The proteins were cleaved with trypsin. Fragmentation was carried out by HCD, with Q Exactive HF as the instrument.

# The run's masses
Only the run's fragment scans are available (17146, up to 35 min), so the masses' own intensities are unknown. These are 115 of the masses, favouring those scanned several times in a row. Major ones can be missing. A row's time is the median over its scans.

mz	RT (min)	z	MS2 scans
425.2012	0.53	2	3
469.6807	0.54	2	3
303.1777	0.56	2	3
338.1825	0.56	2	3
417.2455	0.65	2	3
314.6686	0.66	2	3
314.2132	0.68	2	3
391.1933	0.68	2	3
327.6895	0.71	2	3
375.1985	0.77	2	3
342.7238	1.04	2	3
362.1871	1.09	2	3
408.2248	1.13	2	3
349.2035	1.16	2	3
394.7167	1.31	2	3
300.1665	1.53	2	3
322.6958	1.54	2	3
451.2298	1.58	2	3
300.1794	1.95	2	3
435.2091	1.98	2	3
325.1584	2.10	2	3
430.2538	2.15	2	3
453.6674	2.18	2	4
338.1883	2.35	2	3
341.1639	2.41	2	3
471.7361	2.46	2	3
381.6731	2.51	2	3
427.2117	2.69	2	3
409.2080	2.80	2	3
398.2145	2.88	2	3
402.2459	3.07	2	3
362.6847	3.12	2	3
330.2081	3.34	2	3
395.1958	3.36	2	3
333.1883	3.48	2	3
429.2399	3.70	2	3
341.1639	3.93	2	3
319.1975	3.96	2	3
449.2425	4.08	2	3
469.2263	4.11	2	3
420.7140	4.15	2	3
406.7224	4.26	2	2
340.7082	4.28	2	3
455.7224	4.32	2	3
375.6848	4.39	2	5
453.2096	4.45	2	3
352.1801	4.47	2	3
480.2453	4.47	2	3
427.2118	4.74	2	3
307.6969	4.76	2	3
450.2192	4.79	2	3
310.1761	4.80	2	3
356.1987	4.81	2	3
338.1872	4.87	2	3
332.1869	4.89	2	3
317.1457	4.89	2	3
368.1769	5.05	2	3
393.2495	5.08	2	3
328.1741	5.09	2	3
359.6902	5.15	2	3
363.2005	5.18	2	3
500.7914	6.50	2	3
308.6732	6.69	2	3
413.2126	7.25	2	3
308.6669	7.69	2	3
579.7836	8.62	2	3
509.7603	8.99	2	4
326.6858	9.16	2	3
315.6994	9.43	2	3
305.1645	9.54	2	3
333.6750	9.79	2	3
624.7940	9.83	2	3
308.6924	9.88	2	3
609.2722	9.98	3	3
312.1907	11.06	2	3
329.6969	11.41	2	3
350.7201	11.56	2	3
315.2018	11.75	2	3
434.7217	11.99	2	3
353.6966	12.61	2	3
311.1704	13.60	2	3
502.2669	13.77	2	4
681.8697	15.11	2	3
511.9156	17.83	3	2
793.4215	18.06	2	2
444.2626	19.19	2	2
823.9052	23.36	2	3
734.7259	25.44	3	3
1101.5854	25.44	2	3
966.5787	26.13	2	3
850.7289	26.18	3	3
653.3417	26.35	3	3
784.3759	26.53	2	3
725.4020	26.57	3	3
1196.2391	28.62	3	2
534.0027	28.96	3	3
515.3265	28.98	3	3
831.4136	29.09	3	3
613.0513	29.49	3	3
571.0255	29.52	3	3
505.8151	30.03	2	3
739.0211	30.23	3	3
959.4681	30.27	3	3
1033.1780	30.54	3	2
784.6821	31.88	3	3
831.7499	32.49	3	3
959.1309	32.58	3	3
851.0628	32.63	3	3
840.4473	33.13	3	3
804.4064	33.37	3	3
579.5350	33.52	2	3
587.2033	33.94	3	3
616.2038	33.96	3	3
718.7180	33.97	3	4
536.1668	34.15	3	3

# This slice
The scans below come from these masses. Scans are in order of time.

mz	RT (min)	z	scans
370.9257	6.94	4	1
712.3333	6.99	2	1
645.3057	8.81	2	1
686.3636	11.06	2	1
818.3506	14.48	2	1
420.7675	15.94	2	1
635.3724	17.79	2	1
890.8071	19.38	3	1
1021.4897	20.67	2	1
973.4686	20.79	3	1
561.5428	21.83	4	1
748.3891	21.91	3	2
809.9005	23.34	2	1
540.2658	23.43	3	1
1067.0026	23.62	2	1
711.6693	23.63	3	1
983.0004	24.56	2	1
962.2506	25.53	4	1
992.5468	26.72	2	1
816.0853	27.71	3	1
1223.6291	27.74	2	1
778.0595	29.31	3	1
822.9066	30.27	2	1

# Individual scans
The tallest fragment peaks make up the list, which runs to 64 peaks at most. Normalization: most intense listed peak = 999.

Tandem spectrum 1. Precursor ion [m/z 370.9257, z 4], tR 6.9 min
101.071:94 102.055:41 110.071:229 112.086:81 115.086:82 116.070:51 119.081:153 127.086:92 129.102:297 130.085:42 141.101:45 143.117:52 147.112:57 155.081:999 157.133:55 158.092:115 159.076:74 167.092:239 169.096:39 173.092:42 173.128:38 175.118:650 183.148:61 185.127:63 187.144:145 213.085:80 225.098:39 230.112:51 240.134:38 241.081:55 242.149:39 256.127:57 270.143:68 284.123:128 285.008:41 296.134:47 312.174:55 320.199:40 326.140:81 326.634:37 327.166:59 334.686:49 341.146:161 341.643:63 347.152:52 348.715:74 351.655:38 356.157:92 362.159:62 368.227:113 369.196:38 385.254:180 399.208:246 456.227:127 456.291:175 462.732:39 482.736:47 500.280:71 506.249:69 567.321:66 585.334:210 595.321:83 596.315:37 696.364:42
Interpreted peaks: 101.071 is imm Q, 110.071 is imm H, 112.086 is imm R-NH3, 158.092 is y(1)-NH3, 175.118 is y(1), 213.085 is b(2)-NH3, 230.112 is b(2), 296.134 is int. THG, 347.152 is b(7)-H2O++, 356.157 is b(7)++, 369.196 is y(2), 456.227 is y(3), 482.736 is y(8)++
Best hit: TQDATHGNSLSH[+57.0215]R
Confidence: outside chance
Runners-up: TQDATH[+57.0215]GNSLSHR (outside chance)

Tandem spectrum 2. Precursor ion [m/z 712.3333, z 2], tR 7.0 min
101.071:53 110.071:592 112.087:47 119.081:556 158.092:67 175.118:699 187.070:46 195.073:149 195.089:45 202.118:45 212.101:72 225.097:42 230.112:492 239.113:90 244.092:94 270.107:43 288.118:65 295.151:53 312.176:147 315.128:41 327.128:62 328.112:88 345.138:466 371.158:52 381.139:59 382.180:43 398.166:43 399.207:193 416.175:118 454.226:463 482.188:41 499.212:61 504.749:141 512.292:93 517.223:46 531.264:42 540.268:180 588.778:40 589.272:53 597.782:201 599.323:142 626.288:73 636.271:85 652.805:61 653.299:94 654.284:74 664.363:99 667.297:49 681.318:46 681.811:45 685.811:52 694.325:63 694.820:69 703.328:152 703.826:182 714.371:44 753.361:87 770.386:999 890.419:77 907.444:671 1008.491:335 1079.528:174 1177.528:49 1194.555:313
Interpreted peaks: 101.071 is imm Q, 110.071 is imm H, 112.087 is imm R-NH3, 158.092 is y(1)-NH3, 175.118 is y(1), 187.070 is int. DA, 195.089 is int. HG, 202.118 is a(2), 212.101 is b(2)-H2O, 225.097 is int. SH, 230.112 is b(2), 239.113 is int. TH, 244.092 is int. QD, 270.107 is int. DAT-H2O, 288.118 is int. DAT, 295.151 is y(2)-NH3, 312.176 is y(2), 315.128 is int. QDA, 327.128 is b(3)-H2O, 328.112 is b(3)-NH3, 345.138 is b(3), 382.180 is y(3)-NH3, 398.166 is b(4)-H2O, 399.207 is y(3), 416.175 is b(4), 454.226 is y(8)++, 499.212 is b(5)-H2O, 504.749 is y(9)++, 512.292 is y(4), 517.223 is b(5), 531.264 is y(10)-H2O++, 540.268 is y(10)++, 588.778 is y(11)-H2O++, 589.272 is y(11)-NH3++, 597.782 is y(11)++, 599.323 is y(5), 626.288 is a(6), 636.271 is b(6)-H2O, 652.805 is y(12)-H2O++, 653.299 is y(12)-NH3++, 654.284 is b(6), 703.328 is parent-H2O++, 703.826 is parent-NH3++, 753.361 is y(7)-NH3, 770.386 is y(7), 890.419 is y(8)-NH3, 907.444 is y(8), 1008.491 is y(9), 1079.528 is y(10), 1177.528 is y(11)-NH3, 1194.555 is y(11)
Best hit: TQDATHGNSLSHR
Confidence: secure

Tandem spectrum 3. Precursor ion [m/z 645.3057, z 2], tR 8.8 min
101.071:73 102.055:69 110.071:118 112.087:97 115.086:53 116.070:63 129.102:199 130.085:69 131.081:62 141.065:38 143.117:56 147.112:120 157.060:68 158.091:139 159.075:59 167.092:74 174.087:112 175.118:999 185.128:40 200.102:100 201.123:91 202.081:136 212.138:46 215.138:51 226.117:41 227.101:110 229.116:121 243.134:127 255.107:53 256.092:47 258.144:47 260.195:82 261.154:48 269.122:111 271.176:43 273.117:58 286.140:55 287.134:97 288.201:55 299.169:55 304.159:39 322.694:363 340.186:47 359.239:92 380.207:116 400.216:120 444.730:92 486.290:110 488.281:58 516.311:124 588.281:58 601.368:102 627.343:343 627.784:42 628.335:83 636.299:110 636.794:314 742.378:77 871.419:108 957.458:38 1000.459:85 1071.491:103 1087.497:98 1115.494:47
Interpreted peaks: 102.055 is imm E, 112.087 is imm R-NH3, 131.081 is int. SA-CO, 141.065 is int. SA-H2O, 158.091 is y(1)-NH3, 159.075 is int. SA, 174.087 is a(2), 175.118 is y(1), 185.128 is int. AL, 202.081 is b(2), 255.107 is b(3)-H2O, 256.092 is b(3)-NH3, 271.176 is y(2)-NH3, 273.117 is b(3), 288.201 is y(2), 322.694 is y(5)++, 359.239 is y(3), 380.207 is y(6)++, 444.730 is y(7)++, 488.281 is y(4), 588.281 is y(10)++, 636.299 is parent-H2O++, 636.794 is parent-NH3++, 742.378 is y(6)-NH3, 871.419 is y(7)-NH3, 1000.459 is y(8)-NH3, 1071.491 is y(9)-NH3, 1087.497 is a(10), 1115.494 is b(10)
Best hit: NSAEEDREALR
Confidence: secure

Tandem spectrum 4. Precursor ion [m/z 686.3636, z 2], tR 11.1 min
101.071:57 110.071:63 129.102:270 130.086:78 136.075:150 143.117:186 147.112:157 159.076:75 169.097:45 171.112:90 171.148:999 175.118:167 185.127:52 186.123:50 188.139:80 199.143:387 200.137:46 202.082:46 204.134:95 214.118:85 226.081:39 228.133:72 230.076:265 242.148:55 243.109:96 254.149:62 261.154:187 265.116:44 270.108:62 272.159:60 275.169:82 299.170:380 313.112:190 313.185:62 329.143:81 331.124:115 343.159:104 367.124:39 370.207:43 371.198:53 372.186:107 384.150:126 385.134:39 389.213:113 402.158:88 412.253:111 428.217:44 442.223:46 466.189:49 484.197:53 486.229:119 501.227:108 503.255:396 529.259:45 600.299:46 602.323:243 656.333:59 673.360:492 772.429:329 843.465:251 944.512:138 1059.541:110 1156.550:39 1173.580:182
Interpreted peaks: 101.071 is imm Q, 129.102 is y(1)-H2O, 130.086 is y(1)-NH3, 143.117 is int. AV-CO, 147.112 is y(1), 171.112 is int. AV, 171.148 is a(2), 186.123 is y(2)-H2O, 199.143 is b(2), 202.082 is int. ND-CO, 204.134 is y(2), 214.118 is int. VN, 230.076 is int. ND, 242.148 is int. AVA, 243.109 is int. NQ, 254.149 is int. TAV-H2O, 261.154 is y(3), 272.159 is int. TAV, 313.112 is int. NDT-H2O, 313.185 is b(3), 329.143 is int. VND, 331.124 is int. NDT, 372.186 is y(4)-NH3, 389.213 is y(4), 402.158 is int. NDTA, 486.229 is y(5)-NH3, 503.255 is y(5), 529.259 is b(5), 600.299 is b(6), 602.323 is y(6), 656.333 is y(7)-NH3, 673.360 is y(7), 772.429 is y(8), 843.465 is y(9), 944.512 is y(10), 1059.541 is y(11), 1156.550 is y(12)-NH3, 1173.580 is y(12)
Best hit: VVNDTAVAVNQGGK
Confidence: secure

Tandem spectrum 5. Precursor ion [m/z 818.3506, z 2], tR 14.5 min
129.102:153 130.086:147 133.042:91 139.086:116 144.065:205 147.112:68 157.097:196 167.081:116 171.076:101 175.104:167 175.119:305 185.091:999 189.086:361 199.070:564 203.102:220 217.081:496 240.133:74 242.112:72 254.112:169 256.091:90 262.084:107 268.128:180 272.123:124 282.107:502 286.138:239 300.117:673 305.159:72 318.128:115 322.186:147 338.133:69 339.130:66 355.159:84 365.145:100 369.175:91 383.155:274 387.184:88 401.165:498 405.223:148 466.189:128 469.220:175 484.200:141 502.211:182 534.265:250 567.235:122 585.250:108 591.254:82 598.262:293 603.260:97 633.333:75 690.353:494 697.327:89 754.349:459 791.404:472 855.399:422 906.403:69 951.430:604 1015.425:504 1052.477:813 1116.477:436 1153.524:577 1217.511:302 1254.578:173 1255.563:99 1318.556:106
Interpreted peaks: 129.102 is int. GV-CO, 133.042 is imm C(cam), 157.097 is int. GV, 175.119 is y(1), 185.091 is int. TT-H2O, 189.086 is a(2), 199.070 is b(2)-H2O, 203.102 is int. TT, 217.081 is b(2), 262.084 is int. TC[+57.0215], 268.128 is int. GVE-H2O, 286.138 is int. GVE, 300.117 is b(3)-H2O, 305.159 is y(2)-NH3, 318.128 is b(3), 322.186 is y(2), 387.184 is int. TGVE, 401.165 is b(4)-H2O, 405.223 is y(3)-CH4SO, 469.220 is y(3), 502.211 is b(5)-H2O, 534.265 is y(4)-CH4SO, 598.262 is y(4), 603.260 is b(6)-H2O, 633.333 is y(5)-CH4SO, 690.353 is y(6)-CH4SO, 697.327 is y(5), 754.349 is y(6), 791.404 is y(7)-CH4SO, 855.399 is y(7), 951.430 is y(8)-CH4SO, 1015.425 is y(8), 1052.477 is y(9)-CH4SO, 1116.477 is y(9), 1153.524 is y(10)-CH4SO, 1217.511 is y(10), 1254.578 is y(11)-CH4SO
Best hit: DTTTTTC[+57.0215]TGVEM[+15.9949]FR
Confidence: secure

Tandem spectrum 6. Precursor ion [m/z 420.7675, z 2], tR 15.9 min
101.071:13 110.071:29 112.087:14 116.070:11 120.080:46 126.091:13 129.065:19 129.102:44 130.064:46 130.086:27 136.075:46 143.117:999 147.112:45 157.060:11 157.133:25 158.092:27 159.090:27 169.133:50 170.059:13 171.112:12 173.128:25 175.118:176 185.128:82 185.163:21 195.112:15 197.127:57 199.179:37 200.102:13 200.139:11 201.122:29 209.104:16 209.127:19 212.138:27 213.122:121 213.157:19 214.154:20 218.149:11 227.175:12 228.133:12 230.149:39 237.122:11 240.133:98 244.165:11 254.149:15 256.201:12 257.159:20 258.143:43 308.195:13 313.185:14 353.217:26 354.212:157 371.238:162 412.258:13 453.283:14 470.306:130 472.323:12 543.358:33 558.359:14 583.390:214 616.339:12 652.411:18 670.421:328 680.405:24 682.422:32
Interpreted peaks: 112.087 is imm R-NH3, 143.117 is a(1), 158.092 is y(1)-NH3, 169.133 is int. VP-CO, 171.112 is b(1), 173.128 is int. SI-CO, 175.118 is y(1), 185.163 is int. IV-CO, 197.127 is int. VP, 201.122 is int. SI, 213.157 is int. IV, 230.149 is a(2), 240.133 is b(2)-H2O, 257.159 is y(2)-NH3, 258.143 is b(2), 353.217 is b(3)-H2O, 354.212 is y(3)-NH3, 371.238 is y(3), 412.258 is parent-NH3++, 453.283 is y(4)-NH3, 583.390 is y(5), 652.411 is y(6)-H2O, 670.421 is y(6)
Best hit: [+57.0215]-LSIVPVR
Confidence: probable

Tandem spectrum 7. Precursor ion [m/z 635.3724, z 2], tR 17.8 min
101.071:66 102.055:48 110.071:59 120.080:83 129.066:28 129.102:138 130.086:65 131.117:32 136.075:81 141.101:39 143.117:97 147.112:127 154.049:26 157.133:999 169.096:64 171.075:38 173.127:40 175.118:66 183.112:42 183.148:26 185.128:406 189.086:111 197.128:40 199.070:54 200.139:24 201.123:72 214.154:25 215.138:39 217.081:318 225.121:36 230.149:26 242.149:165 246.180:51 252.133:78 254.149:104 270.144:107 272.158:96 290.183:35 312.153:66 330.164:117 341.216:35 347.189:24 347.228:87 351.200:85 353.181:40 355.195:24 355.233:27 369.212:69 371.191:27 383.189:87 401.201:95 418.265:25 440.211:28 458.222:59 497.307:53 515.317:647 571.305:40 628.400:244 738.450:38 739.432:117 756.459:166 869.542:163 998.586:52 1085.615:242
Interpreted peaks: 101.071 is imm Q, 102.055 is imm E, 129.102 is y(1)-H2O, 130.086 is y(1)-NH3, 141.101 is int. PA-CO, 147.112 is y(1), 157.133 is a(2), 169.096 is int. PA, 173.127 is int. IS-CO, 183.112 is int. IS-H2O, 185.128 is b(2), 189.086 is int. SE-CO, 199.070 is int. SE-H2O, 201.123 is int. IS, 214.154 is int. LQ-CO, 217.081 is int. SE, 242.149 is int. LQ, 246.180 is y(2), 252.133 is int. PAT-H2O, 254.149 is b(3)-H2O, 270.144 is int. PAT, 272.158 is b(3), 312.153 is int. ISE-H2O, 330.164 is int. ISE, 347.228 is y(3), 353.181 is int. ELQ-H2O, 355.233 is int. LQL, 369.212 is int. PATV, 371.191 is int. ELQ, 383.189 is b(4)-H2O, 401.201 is b(4), 418.265 is y(4), 458.222 is int. SELQ, 497.307 is y(5)-H2O, 515.317 is y(5), 628.400 is y(6), 738.450 is y(7)-H2O, 739.432 is y(7)-NH3, 756.459 is y(7), 869.542 is y(8), 998.586 is y(9), 1085.615 is y(10)
Best hit: AISELQLPATVK
Confidence: secure

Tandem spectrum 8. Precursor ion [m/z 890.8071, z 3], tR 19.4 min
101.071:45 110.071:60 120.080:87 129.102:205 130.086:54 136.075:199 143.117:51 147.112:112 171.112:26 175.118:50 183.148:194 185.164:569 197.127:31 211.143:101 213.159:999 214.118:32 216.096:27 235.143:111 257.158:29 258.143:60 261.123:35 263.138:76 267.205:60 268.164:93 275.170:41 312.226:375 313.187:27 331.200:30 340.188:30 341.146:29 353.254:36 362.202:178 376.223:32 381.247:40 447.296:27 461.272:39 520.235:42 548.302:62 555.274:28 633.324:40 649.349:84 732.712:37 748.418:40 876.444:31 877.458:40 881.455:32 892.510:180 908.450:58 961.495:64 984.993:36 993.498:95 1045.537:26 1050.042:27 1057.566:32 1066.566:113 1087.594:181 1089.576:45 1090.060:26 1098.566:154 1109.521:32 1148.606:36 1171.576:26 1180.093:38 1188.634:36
Interpreted peaks: 101.071 is imm Q, 110.071 is imm H, 129.102 is y(1)-H2O, 130.086 is y(1)-NH3, 136.075 is imm Y, 143.117 is int. IG-CO, 147.112 is y(1), 171.112 is int. IG, 183.148 is int. PI-CO, 185.164 is a(2), 211.143 is int. PI, 213.159 is b(2), 216.096 is int. SQ, 235.143 is int. VY-CO, 257.158 is y(2)-H2O, 258.143 is y(2)-NH3, 261.123 is int. YP, 263.138 is int. VY, 268.164 is int. PIG, 275.170 is y(2), 312.226 is b(3), 340.188 is int. PLE, 362.202 is y(3), 376.223 is int. IVY, 381.247 is int. PIGI, 461.272 is y(4), 548.302 is y(5), 649.349 is y(6), 748.418 is y(7), 876.444 is y(17)-CH4SO++, 877.458 is y(8), 908.450 is y(17)++, 961.495 is y(19)-CH4SO++, 984.993 is y(19)-NH3++, 993.498 is y(19)++, 1050.042 is y(20)++, 1066.566 is y(21)-CH4SO++, 1087.594 is y(10), 1090.060 is y(21)-NH3++, 1098.566 is y(21)++, 1171.576 is y(22)-NH3++, 1180.093 is y(22)++, 1188.634 is y(11)
Best hit: VIVYPIGIGQTGM[+15.9949]HTPLEVTSVSQK
Confidence: secure

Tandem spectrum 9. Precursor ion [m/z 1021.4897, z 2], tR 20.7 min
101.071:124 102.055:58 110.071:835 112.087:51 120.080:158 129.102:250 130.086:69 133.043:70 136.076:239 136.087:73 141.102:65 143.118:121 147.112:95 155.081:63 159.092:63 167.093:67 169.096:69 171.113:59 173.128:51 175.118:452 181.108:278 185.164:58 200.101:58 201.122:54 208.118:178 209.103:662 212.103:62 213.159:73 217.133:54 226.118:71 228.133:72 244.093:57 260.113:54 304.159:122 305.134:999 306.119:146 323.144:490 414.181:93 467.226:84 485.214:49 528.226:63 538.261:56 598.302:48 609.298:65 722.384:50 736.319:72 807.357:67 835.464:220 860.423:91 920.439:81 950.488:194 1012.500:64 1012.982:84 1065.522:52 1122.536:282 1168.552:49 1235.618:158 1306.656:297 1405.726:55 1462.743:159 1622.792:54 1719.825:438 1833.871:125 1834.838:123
Interpreted peaks: 102.055 is imm E, 110.071 is imm H, 112.087 is imm R-NH3, 133.043 is imm C(cam), 136.076 is imm Y, 143.118 is int. VA-CO, 171.113 is int. VA, 175.118 is y(1), 181.108 is a(2), 209.103 is b(2), 212.103 is int. NP, 228.133 is int. GVA, 304.159 is y(2), 305.134 is b(3)-H2O, 306.119 is b(3)-NH3, 323.144 is b(3), 414.181 is int. PC[+57.0215]GV, 467.226 is y(3), 485.214 is int. PC[+57.0215]GVA, 538.261 is y(4), 598.302 is int. PC[+57.0215]GVAI, 609.298 is y(5), 722.384 is y(6), 736.319 is b(7), 807.357 is b(8), 835.464 is y(7), 860.423 is y(16)++, 920.439 is b(9), 950.488 is y(8), 1012.500 is parent-H2O++, 1012.982 is parent-NH3++, 1065.522 is y(9), 1122.536 is y(10), 1235.618 is y(11), 1306.656 is y(12), 1405.726 is y(13), 1462.743 is y(14), 1622.792 is y(15), 1719.825 is y(16), 1833.871 is y(17)
Best hit: HANPC[+57.0215]GVAIGDDILAAYER
Confidence: secure

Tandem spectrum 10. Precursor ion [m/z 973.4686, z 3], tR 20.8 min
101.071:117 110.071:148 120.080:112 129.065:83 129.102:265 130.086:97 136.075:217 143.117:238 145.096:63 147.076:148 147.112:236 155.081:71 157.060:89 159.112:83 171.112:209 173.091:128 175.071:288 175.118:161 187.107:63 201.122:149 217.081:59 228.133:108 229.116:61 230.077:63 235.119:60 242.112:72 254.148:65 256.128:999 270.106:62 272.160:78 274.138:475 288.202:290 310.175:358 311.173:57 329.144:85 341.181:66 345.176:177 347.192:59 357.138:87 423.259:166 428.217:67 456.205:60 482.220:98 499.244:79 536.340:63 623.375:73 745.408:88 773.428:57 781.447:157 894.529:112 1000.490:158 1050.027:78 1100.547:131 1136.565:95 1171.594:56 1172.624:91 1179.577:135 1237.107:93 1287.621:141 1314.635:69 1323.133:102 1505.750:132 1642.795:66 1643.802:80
Interpreted peaks: 101.071 is imm Q, 110.071 is imm H, 120.080 is imm F, 129.102 is y(1)-H2O, 130.086 is y(1)-NH3, 136.075 is imm Y, 143.117 is int. VA-CO, 145.096 is int. AT-CO, 147.076 is a(2), 147.112 is y(1), 155.081 is int. AT-H2O, 157.060 is b(2)-H2O, 159.112 is int. SV-CO, 171.112 is int. VA, 173.091 is int. AT, 175.071 is b(2), 187.107 is int. SV, 201.122 is int. TV, 217.081 is int. TD, 229.116 is int. DI, 254.148 is int. VAT-H2O, 256.128 is b(3)-H2O, 272.160 is int. VAT, 274.138 is b(3), 310.175 is y(2), 345.176 is b(4), 423.259 is y(3), 428.217 is b(5)-H2O, 536.340 is y(4), 623.375 is y(5), 781.447 is y(7), 894.529 is y(8), 1000.490 is y(17)++, 1050.027 is y(18)++, 1100.547 is y(19)++, 1172.624 is y(10), 1179.577 is y(21)++, 1237.107 is y(22)++, 1287.621 is y(23)++, 1314.635 is y(24)-NH3++, 1323.133 is y(24)++, 1505.750 is y(13), 1642.795 is y(14), 1643.802 is y(14) 13C
Best hit: SSVATDSATVTQQHGFEYDIGTSLLYK
Confidence: secure

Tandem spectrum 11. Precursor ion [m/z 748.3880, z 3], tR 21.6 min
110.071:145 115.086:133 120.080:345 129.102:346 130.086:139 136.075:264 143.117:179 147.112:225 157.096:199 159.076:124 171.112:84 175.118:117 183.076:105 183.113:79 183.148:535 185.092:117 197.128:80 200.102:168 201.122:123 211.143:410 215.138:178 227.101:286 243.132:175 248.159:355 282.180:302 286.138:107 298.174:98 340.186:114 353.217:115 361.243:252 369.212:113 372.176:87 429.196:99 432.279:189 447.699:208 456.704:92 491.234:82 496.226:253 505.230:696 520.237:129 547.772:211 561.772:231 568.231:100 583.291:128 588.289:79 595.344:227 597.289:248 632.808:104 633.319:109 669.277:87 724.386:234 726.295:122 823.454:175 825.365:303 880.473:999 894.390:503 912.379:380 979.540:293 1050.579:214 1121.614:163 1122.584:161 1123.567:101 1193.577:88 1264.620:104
Interpreted peaks: 110.071 is imm H, 129.102 is y(1)-H2O, 130.086 is y(1)-NH3, 136.075 is imm Y, 143.117 is int. AV-CO, 147.112 is y(1), 157.096 is int. GV, 159.076 is int. TG, 171.112 is int. AV, 183.113 is b(2)-H2O, 183.148 is int. PL-CO, 185.092 is int. SP, 197.128 is int. LT-H2O, 201.122 is b(2), 211.143 is int. PL, 215.138 is int. LT, 248.159 is y(2), 282.180 is int. PLA, 286.138 is int. GVE, 298.174 is y(5)++, 353.217 is int. PLAA, 361.243 is y(3), 369.212 is int. SPLA, 432.279 is y(4), 447.699 is b(9)-H2O++, 456.704 is b(9)++, 496.226 is b(10)-H2O++, 505.230 is b(10)++, 561.772 is b(11)++, 568.231 is b(5), 588.289 is b(12)-H2O++, 595.344 is y(5), 597.289 is b(12)++, 632.808 is b(13)++, 669.277 is b(6), 724.386 is y(6), 726.295 is b(7), 823.454 is y(7), 825.365 is b(8), 880.473 is y(8), 894.390 is b(9)-H2O, 979.540 is y(9), 1050.579 is y(10), 1121.614 is y(11), 1193.577 is b(12), 1264.620 is b(13)
Best hit: LSDHDTGVSPLAAVGVEYALTK
Confidence: secure

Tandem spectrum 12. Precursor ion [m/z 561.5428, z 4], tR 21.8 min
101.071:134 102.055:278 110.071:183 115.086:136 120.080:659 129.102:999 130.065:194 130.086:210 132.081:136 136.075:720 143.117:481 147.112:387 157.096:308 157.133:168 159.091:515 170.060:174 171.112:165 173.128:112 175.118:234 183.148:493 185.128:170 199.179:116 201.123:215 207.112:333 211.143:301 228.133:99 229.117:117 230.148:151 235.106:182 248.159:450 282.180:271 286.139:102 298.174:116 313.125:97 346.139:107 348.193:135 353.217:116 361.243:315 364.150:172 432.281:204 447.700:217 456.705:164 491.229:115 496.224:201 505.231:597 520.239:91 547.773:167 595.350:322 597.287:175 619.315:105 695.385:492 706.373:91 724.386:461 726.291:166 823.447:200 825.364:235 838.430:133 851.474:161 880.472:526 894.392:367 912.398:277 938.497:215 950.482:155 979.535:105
The same neutral mass as scan 11, at another charge and at about the same time. Shared peaks include scan 11's y(3), y(4), y(5), y(5)++, y(6), y(7), y(8) and y(9).
Interpreted peaks: 102.055 is imm E, 110.071 is imm H, 129.102 is y(1)-H2O, 130.086 is y(1)-NH3, 136.075 is imm Y, 143.117 is int. AV-CO, 147.112 is y(1), 157.096 is int. GV, 157.133 is int. LA-CO, 171.112 is int. AV, 173.128 is a(2), 183.148 is int. PL-CO, 185.128 is int. LA, 201.123 is b(2), 207.112 is int. YA-CO, 211.143 is int. PL, 228.133 is int. AVG, 229.117 is int. VE, 230.148 is y(2)-H2O, 235.106 is int. YA, 248.159 is y(2), 282.180 is int. PLA, 286.139 is int. GVE, 298.174 is y(5)++, 346.139 is int. EYA-H2O, 353.217 is int. PLAA, 361.243 is y(3), 364.150 is int. EYA, 432.281 is y(4), 447.700 is b(9)-H2O++, 456.705 is b(9)++, 496.224 is b(10)-H2O++, 505.231 is b(10)++, 595.350 is y(5), 597.287 is b(12)++, 706.373 is y(6)-H2O, 724.386 is y(6), 726.291 is b(7), 823.447 is y(7), 825.364 is b(8), 880.472 is y(8), 894.392 is b(9)-H2O, 912.398 is b(9), 979.535 is y(9)
Best hit: LSDHDTGVSPLAAVGVEYALTK
Confidence: secure

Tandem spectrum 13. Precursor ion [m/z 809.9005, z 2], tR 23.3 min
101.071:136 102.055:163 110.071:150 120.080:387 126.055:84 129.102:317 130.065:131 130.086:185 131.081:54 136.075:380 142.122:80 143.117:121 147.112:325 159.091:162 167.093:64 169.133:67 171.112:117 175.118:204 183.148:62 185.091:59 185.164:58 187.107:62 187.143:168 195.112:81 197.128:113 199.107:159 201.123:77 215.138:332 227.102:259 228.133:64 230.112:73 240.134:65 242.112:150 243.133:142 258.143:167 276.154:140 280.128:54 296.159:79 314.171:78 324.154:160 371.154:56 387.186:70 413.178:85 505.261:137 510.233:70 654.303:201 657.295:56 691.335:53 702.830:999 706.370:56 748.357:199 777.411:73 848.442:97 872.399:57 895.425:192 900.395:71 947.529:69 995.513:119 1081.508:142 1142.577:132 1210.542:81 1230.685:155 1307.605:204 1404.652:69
Interpreted peaks: 101.071 is imm Q, 102.055 is imm E, 120.080 is imm F, 129.102 is y(1)-H2O, 130.086 is y(1)-NH3, 147.112 is y(1), 159.091 is imm W, 171.112 is int. TP-CO, 187.143 is a(2), 195.112 is int. PP, 197.128 is b(2)-H2O, 199.107 is int. TP, 215.138 is b(2), 227.102 is int. PE, 230.112 is int. TQ, 258.143 is y(2)-H2O, 276.154 is y(2), 296.159 is int. TPP, 324.154 is int. PPE, 387.186 is y(3)-NH3, 413.178 is int. PEW, 505.261 is y(4), 510.233 is int. PPEW, 654.303 is y(10)++, 691.335 is y(5), 702.830 is y(11)++, 748.357 is y(6), 895.425 is y(7), 1081.508 is y(8), 1210.542 is y(9), 1307.605 is y(10), 1404.652 is y(11)
Best hit: LTPPEWFGWTQEK
Confidence: secure

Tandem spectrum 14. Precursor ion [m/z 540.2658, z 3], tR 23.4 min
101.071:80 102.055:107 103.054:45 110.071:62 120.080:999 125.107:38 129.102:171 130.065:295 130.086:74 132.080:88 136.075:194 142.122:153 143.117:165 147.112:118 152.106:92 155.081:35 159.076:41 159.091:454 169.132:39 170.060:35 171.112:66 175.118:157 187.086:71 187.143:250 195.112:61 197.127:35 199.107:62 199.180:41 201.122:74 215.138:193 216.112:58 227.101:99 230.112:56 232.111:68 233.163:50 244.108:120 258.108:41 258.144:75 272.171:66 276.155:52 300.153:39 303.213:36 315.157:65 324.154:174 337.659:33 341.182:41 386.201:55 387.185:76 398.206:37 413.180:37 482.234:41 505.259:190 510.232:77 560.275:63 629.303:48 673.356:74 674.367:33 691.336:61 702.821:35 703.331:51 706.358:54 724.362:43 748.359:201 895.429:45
The same neutral mass as scan 13, in a different charge state and at about the same time. Shared peaks include scan 13's b(2), y(1), y(2), y(4), y(5), y(6) and y(7).
Interpreted peaks: 101.071 is imm Q, 102.055 is imm E, 120.080 is imm F, 129.102 is y(1)-H2O, 130.086 is y(1)-NH3, 147.112 is y(1), 159.091 is imm W, 171.112 is int. TP-CO, 187.143 is a(2), 195.112 is int. PP, 197.127 is b(2)-H2O, 199.107 is int. TP, 215.138 is b(2), 216.112 is int. GW-CO, 227.101 is int. PE, 230.112 is int. TQ, 244.108 is int. GW, 258.108 is int. QE, 258.144 is y(2)-H2O, 276.155 is y(2), 324.154 is int. PPE, 337.659 is y(5)-NH3++, 386.201 is y(3)-H2O, 387.185 is y(3)-NH3, 413.180 is int. PEW, 505.259 is y(4), 510.232 is int. PPEW, 691.336 is y(5), 706.358 is b(6)-H2O, 724.362 is b(6), 748.359 is y(6), 895.429 is y(7)
Best hit: LTPPEWFGWTQEK
Confidence: secure

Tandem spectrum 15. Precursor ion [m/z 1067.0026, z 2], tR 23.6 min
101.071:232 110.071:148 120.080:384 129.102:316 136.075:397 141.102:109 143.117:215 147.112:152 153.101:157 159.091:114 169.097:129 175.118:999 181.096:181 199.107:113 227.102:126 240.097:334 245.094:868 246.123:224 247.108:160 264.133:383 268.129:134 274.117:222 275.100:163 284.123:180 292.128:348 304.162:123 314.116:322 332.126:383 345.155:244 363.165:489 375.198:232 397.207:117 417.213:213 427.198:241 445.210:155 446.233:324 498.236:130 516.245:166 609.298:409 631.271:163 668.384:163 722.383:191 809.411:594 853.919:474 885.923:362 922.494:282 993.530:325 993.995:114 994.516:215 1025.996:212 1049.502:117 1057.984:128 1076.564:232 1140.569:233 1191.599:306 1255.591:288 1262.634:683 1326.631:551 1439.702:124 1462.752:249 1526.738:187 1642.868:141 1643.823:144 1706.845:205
Interpreted peaks: 101.071 is a(1), 136.075 is imm Y, 141.102 is int. AP-CO, 169.097 is int. AP, 175.118 is y(1), 245.094 is int. PM[+15.9949], 264.133 is a(2), 274.117 is b(2)-H2O, 275.100 is b(2)-NH3, 292.128 is b(2), 304.162 is y(2), 314.116 is int. PM[+15.9949]S-H2O, 332.126 is int. PM[+15.9949]S, 345.155 is b(3)-H2O, 363.165 is b(3), 375.198 is y(3), 445.210 is int. PM[+15.9949]SI, 446.233 is y(4), 516.245 is int. PM[+15.9949]SIA, 609.298 is y(5), 631.271 is int. PM[+15.9949]SIAD, 722.383 is y(6), 809.411 is y(7), 853.919 is y(16)-CH4SO++, 885.923 is y(16)++, 922.494 is y(8), 993.530 is y(9), 1057.984 is parent-H2O++, 1076.564 is y(10)-CH4SO, 1140.569 is y(10), 1191.599 is y(11)-CH4SO, 1255.591 is y(11), 1262.634 is y(12)-CH4SO, 1326.631 is y(12), 1439.702 is y(13), 1462.752 is y(14)-CH4SO, 1526.738 is y(14), 1706.845 is y(16)-CH4SO
Best hit: QYAPM[+15.9949]SIADM[+15.9949]ALSLYAAER
Confidence: secure

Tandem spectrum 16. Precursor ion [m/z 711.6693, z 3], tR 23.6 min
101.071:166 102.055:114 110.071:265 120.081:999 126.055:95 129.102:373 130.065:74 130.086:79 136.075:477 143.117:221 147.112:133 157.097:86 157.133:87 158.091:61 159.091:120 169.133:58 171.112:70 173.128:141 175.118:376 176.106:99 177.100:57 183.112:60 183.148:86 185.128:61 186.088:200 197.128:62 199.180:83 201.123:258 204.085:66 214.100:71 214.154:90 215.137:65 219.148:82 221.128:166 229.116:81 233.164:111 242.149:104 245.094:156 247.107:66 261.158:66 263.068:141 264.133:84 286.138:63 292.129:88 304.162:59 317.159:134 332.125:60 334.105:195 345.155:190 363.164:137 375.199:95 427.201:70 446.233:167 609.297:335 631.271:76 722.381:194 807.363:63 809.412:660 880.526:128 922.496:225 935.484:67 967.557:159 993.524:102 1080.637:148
Same neutral mass as scan 15, in a different charge state and at about the same time. The peaks in common include scan 15's y(2), y(3), y(4), y(5), y(6), y(7), y(8) and y(9).
Interpreted peaks: 101.071 is a(1), 102.055 is imm E, 136.075 is imm Y, 158.091 is y(1)-NH3, 175.118 is y(1), 264.133 is a(2), 292.129 is b(2), 304.162 is y(2), 332.125 is int. PM[+15.9949]S, 334.105 is int. ADM[+15.9949], 345.155 is b(3)-H2O, 363.164 is b(3), 375.199 is y(3), 446.233 is y(4), 609.297 is y(5), 631.271 is int. PM[+15.9949]SIAD, 722.381 is y(6), 807.363 is b(7), 809.412 is y(7), 922.496 is y(8), 993.524 is y(9)
Best hit: QYAPM[+15.9949]SIADM[+15.9949]ALSLYAAER
Confidence: secure

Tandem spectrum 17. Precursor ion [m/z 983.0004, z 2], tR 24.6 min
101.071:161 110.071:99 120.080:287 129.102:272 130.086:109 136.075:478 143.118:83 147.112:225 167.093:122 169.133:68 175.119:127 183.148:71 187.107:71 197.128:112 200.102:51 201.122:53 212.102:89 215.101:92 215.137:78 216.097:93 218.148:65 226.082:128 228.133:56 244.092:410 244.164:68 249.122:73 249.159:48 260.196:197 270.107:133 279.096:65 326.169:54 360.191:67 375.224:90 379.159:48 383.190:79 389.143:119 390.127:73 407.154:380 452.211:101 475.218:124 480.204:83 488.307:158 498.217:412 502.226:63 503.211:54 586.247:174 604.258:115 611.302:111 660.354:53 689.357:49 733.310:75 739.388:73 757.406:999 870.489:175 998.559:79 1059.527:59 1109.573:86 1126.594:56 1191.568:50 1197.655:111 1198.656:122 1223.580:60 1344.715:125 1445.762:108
Interpreted peaks: 101.071 is a(1), 120.080 is imm F, 129.102 is y(1)-H2O, 130.086 is y(1)-NH3, 136.075 is imm Y, 147.112 is y(1), 197.128 is int. LT-H2O, 200.102 is int. AQ, 215.137 is int. LT, 216.097 is a(2), 226.082 is b(2)-H2O, 244.092 is b(2), 249.122 is int. TF, 260.196 is y(2), 270.107 is int. PGD, 279.096 is int. DY, 375.224 is y(3), 379.159 is a(3), 383.190 is int. LPGD, 389.143 is b(3)-H2O, 390.127 is b(3)-NH3, 407.154 is b(3), 488.307 is y(4), 498.217 is int. PGDLD, 502.226 is b(4)-H2O, 503.211 is b(4)-NH3, 604.258 is b(5)-NH3, 611.302 is int. PGDLDI, 660.354 is y(6), 739.388 is y(7)-H2O, 757.406 is y(7), 870.489 is y(8), 998.559 is y(9), 1109.573 is y(10)-NH3, 1126.594 is y(10), 1191.568 is b(10)-NH3, 1197.655 is y(11), 1198.656 is y(11) 13C, 1344.715 is y(12), 1445.762 is y(13)
Best hit: QDYLTFAQQLPGDLDIK
Confidence: secure

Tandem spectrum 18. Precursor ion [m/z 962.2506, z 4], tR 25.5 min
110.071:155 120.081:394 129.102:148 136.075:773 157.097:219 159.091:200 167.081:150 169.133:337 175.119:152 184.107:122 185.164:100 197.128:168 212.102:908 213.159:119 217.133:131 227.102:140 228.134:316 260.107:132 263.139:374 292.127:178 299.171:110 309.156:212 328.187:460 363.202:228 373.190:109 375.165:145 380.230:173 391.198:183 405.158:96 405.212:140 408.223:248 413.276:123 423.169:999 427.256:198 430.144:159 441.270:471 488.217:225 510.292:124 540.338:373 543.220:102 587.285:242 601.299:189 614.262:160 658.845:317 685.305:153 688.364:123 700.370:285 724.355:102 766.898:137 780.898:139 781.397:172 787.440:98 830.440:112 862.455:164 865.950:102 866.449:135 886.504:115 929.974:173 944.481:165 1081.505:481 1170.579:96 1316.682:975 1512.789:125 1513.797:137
Interpreted peaks: 110.071 is imm H, 120.081 is imm F, 129.102 is a(2), 136.075 is imm Y, 157.097 is b(2), 184.107 is y(3)-H2O++, 228.134 is b(3), 292.127 is int. GAY, 299.171 is int. VAAG, 309.156 is int. PNP, 363.202 is a(4), 373.190 is b(4)-H2O, 375.165 is int. YPN, 391.198 is b(4), 405.212 is int. GAYL, 408.223 is int. PNPV, 658.845 is y(12)++, 688.364 is y(6), 724.355 is b(14)++, 780.898 is b(15)++, 781.397 is b(15)++ 13C, 830.440 is b(16)++, 862.455 is y(16)++, 865.950 is b(17)++, 866.449 is b(17)++ 13C, 886.504 is y(8), 929.974 is b(19)++, 1316.682 is y(12)
Best hit: VGAYLFVDM[+15.9949]AHVAGLVAAGVYPNPVPFADVVTTTTHK selected as M+2
Confidence: probable

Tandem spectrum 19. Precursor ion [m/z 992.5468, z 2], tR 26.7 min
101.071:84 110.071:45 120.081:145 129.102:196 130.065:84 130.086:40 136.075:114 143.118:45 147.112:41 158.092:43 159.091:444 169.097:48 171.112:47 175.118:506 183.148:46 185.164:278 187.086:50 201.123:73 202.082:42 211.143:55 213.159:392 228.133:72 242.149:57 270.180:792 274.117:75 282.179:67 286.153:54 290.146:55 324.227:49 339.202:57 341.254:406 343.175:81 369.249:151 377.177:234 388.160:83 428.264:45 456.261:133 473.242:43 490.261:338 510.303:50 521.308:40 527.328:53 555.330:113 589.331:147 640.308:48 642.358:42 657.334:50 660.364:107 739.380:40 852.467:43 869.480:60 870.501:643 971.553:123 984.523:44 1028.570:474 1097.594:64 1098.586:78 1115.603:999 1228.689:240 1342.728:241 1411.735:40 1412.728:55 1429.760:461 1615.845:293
Interpreted peaks: 143.118 is int. LG-CO, 158.092 is y(1)-NH3, 159.091 is imm W, 171.112 is int. LG, 175.118 is y(1), 183.148 is int. PL-CO, 185.164 is a(2), 201.123 is int. LS, 202.082 is int. SN, 211.143 is int. PL, 213.159 is b(2), 228.133 is int. NL, 270.180 is b(3), 274.117 is int. WS, 282.179 is int. PLA, 286.153 is int. VW, 290.146 is y(2), 341.254 is a(4), 343.175 is int. GVW, 369.249 is b(4), 377.177 is y(3), 388.160 is int. WSN, 456.261 is int. LGVW, 490.261 is y(4), 555.330 is b(5), 589.331 is y(5), 642.358 is b(6), 660.364 is y(6), 739.380 is b(7)-NH3, 852.467 is b(8)-NH3, 869.480 is b(8), 870.501 is y(8), 971.553 is y(9), 1028.570 is y(10), 1097.594 is y(11)-H2O, 1098.586 is y(11)-NH3, 1115.603 is y(11), 1228.689 is y(12), 1342.728 is y(13), 1412.728 is y(14)-NH3, 1429.760 is y(14), 1615.845 is y(15)
Best hit: VLGVWSNLSGTPLAVLSDR
Confidence: secure

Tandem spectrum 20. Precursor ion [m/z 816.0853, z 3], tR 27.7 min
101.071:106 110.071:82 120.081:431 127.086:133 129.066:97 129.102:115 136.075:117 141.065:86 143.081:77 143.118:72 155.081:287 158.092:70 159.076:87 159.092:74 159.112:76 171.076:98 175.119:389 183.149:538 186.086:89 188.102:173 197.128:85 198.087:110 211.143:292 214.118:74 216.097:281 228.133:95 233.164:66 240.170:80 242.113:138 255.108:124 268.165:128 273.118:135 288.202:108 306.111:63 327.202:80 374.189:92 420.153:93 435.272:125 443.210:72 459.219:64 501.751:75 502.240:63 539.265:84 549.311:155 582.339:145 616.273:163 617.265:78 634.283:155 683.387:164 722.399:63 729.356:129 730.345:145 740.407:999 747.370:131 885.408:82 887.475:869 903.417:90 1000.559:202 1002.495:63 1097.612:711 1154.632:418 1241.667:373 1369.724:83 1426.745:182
Interpreted peaks: 101.071 is int. GA-CO, 120.081 is imm F, 127.086 is int. GP-CO, 129.066 is int. GA, 141.065 is int. TG-H2O, 155.081 is int. GP, 158.092 is y(1)-NH3, 159.076 is int. TG, 175.119 is y(1), 183.149 is int. PL-CO, 186.086 is int. GGA, 188.102 is a(2), 198.087 is b(2)-H2O, 211.143 is int. PL, 214.118 is int. VGG, 216.097 is b(2), 242.113 is int. SGP, 255.108 is b(3)-H2O, 268.165 is int. GPL, 273.118 is b(3), 288.202 is y(2), 306.111 is int. TGM[+15.9949], 420.153 is b(4), 435.272 is y(3), 549.311 is y(9)++, 582.339 is y(4), 616.273 is b(6)-H2O, 634.283 is b(6), 683.387 is y(5), 722.399 is y(6)-H2O, 729.356 is b(7)-H2O, 730.345 is b(7)-NH3, 740.407 is y(6), 747.370 is b(7), 887.475 is y(7), 903.417 is b(9)-H2O, 1000.559 is y(8), 1002.495 is b(10)-H2O, 1097.612 is y(9), 1154.632 is y(10), 1241.667 is y(11), 1369.724 is y(13), 1426.745 is y(14)
Best hit: NTGM[+15.9949]TLLSSVGGASGPLFGTFFIR
Confidence: secure

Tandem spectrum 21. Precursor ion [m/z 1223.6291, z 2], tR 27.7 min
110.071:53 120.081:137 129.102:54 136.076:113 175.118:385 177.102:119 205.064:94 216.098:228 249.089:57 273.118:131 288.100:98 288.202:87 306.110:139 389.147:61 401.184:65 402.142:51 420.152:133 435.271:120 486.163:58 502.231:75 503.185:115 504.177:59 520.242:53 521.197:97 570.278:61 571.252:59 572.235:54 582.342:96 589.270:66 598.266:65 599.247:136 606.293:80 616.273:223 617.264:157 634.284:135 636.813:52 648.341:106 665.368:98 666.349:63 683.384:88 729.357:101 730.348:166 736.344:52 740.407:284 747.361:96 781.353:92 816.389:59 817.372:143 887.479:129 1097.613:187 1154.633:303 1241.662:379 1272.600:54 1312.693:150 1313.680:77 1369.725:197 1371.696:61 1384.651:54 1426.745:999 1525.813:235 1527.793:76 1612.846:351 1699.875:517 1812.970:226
Same neutral mass as scan 20, at another charge and at about the same time. The peaks in common include scan 20's y(5), y(6), y(7), y(9), y(10), y(11), y(13) and y(14).
Interpreted peaks: 120.081 is imm F, 175.118 is y(1), 205.064 is int. GM[+15.9949], 216.098 is b(2), 249.089 is int. M[+15.9949]T, 273.118 is b(3), 288.100 is int. TGM[+15.9949]-H2O, 288.202 is y(2), 306.110 is int. TGM[+15.9949], 402.142 is b(4)-H2O, 420.152 is b(4), 435.271 is y(3), 503.185 is b(5)-H2O, 504.177 is b(5)-NH3, 521.197 is b(5), 582.342 is y(4), 606.293 is a(6), 616.273 is b(6)-H2O, 617.264 is b(6)-NH3, 634.284 is b(6), 648.341 is y(12)-NH3++, 665.368 is y(5)-H2O, 683.384 is y(5), 729.357 is b(7)-H2O, 730.348 is b(7)-NH3, 740.407 is y(6), 747.361 is b(7), 816.389 is b(8)-H2O, 817.372 is b(8)-NH3, 887.479 is y(7), 1097.613 is y(9), 1154.633 is y(10), 1241.662 is y(11), 1312.693 is y(12), 1369.725 is y(13), 1426.745 is y(14), 1525.813 is y(15), 1612.846 is y(16), 1699.875 is y(17), 1812.970 is y(18)
Best hit: NTGM[+15.9949]TLLSSVGGASGPLFGTFFIR
Confidence: probable

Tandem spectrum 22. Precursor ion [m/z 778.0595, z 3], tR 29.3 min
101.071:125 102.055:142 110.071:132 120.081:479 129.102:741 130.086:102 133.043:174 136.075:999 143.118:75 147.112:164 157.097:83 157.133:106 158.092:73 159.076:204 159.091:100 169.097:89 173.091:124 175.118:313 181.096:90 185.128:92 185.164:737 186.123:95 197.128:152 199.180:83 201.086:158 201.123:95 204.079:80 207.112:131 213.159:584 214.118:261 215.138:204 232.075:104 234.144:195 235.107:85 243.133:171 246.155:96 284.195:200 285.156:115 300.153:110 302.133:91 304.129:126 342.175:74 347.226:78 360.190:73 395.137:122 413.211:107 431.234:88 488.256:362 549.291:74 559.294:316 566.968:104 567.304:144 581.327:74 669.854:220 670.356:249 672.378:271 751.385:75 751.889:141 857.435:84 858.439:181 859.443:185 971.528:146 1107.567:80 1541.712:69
Interpreted peaks: 102.055 is imm E, 110.071 is imm H, 120.081 is imm F, 129.102 is y(1)-H2O, 130.086 is y(1)-NH3, 133.043 is imm C(cam), 136.075 is imm Y, 147.112 is y(1), 185.164 is a(2), 213.159 is b(2), 234.144 is y(2), 284.195 is b(3), 300.153 is int. AID, 347.226 is y(3), 395.137 is int. AYC[+57.0215], 581.327 is y(5), 857.435 is y(7)
Best hit: VLAYC[+57.0215]AIDAFTHLFEAYLSK
Confidence: probable

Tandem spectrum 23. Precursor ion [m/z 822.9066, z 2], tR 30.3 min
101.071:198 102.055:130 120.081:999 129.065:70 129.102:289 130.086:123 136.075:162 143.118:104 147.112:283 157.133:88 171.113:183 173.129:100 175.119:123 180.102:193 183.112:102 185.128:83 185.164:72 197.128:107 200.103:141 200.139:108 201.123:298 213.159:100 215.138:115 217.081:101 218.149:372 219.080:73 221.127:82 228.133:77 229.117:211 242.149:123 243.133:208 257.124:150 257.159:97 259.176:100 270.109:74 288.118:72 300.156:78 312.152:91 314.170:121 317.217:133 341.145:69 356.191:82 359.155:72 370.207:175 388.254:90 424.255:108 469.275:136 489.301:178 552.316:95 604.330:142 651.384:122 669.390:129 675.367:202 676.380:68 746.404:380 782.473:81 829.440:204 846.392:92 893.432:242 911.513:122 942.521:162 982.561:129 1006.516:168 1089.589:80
Interpreted peaks: 102.055 is a(1), 129.102 is y(1)-H2O, 130.086 is y(1)-NH3, 136.075 is imm Y, 147.112 is y(1), 200.139 is y(2)-H2O, 201.123 is a(2), 218.149 is y(2), 229.117 is b(2), 257.159 is y(3)-H2O, 846.392 is y(8)
Best hit: EVLETNLSSAYYGAK
Confidence: probable

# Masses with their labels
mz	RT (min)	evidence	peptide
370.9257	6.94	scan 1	TQDATHGNSLSH[+57.0215]R (only a guess)
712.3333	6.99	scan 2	TQDATHGNSLSHR
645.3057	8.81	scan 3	NSAEEDREALR
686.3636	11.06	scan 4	VVNDTAVAVNQGGK
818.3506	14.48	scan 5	DTTTTTC[+57.0215]TGVEM[+15.9949]FR
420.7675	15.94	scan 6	[+57.0215]-LSIVPVR
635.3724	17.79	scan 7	AISELQLPATVK
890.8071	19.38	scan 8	VIVYPIGIGQTGM[+15.9949]HTPLEVTSVSQK
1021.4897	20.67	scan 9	HANPC[+57.0215]GVAIGDDILAAYER
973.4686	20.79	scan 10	SSVATDSATVTQQHGFEYDIGTSLLYK
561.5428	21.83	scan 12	LSDHDTGVSPLAAVGVEYALTK
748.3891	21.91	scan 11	LSDHDTGVSPLAAVGVEYALTK
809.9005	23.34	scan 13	LTPPEWFGWTQEK
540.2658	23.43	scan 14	LTPPEWFGWTQEK
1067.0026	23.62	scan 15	QYAPM[+15.9949]SIADM[+15.9949]ALSLYAAER
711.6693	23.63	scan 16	QYAPM[+15.9949]SIADM[+15.9949]ALSLYAAER
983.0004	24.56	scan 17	QDYLTFAQQLPGDLDIK
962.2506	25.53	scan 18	VGAYLFVDM[+15.9949]AHVAGLVAAGVYPNPVPFADVVTTTTHK selected as M+2
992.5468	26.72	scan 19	VLGVWSNLSGTPLAVLSDR
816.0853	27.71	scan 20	NTGM[+15.9949]TLLSSVGGASGPLFGTFFIR
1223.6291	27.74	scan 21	NTGM[+15.9949]TLLSSVGGASGPLFGTFFIR
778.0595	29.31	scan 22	VLAYC[+57.0215]AIDAFTHLFEAYLSK
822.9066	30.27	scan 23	EVLETNLSSAYYGAK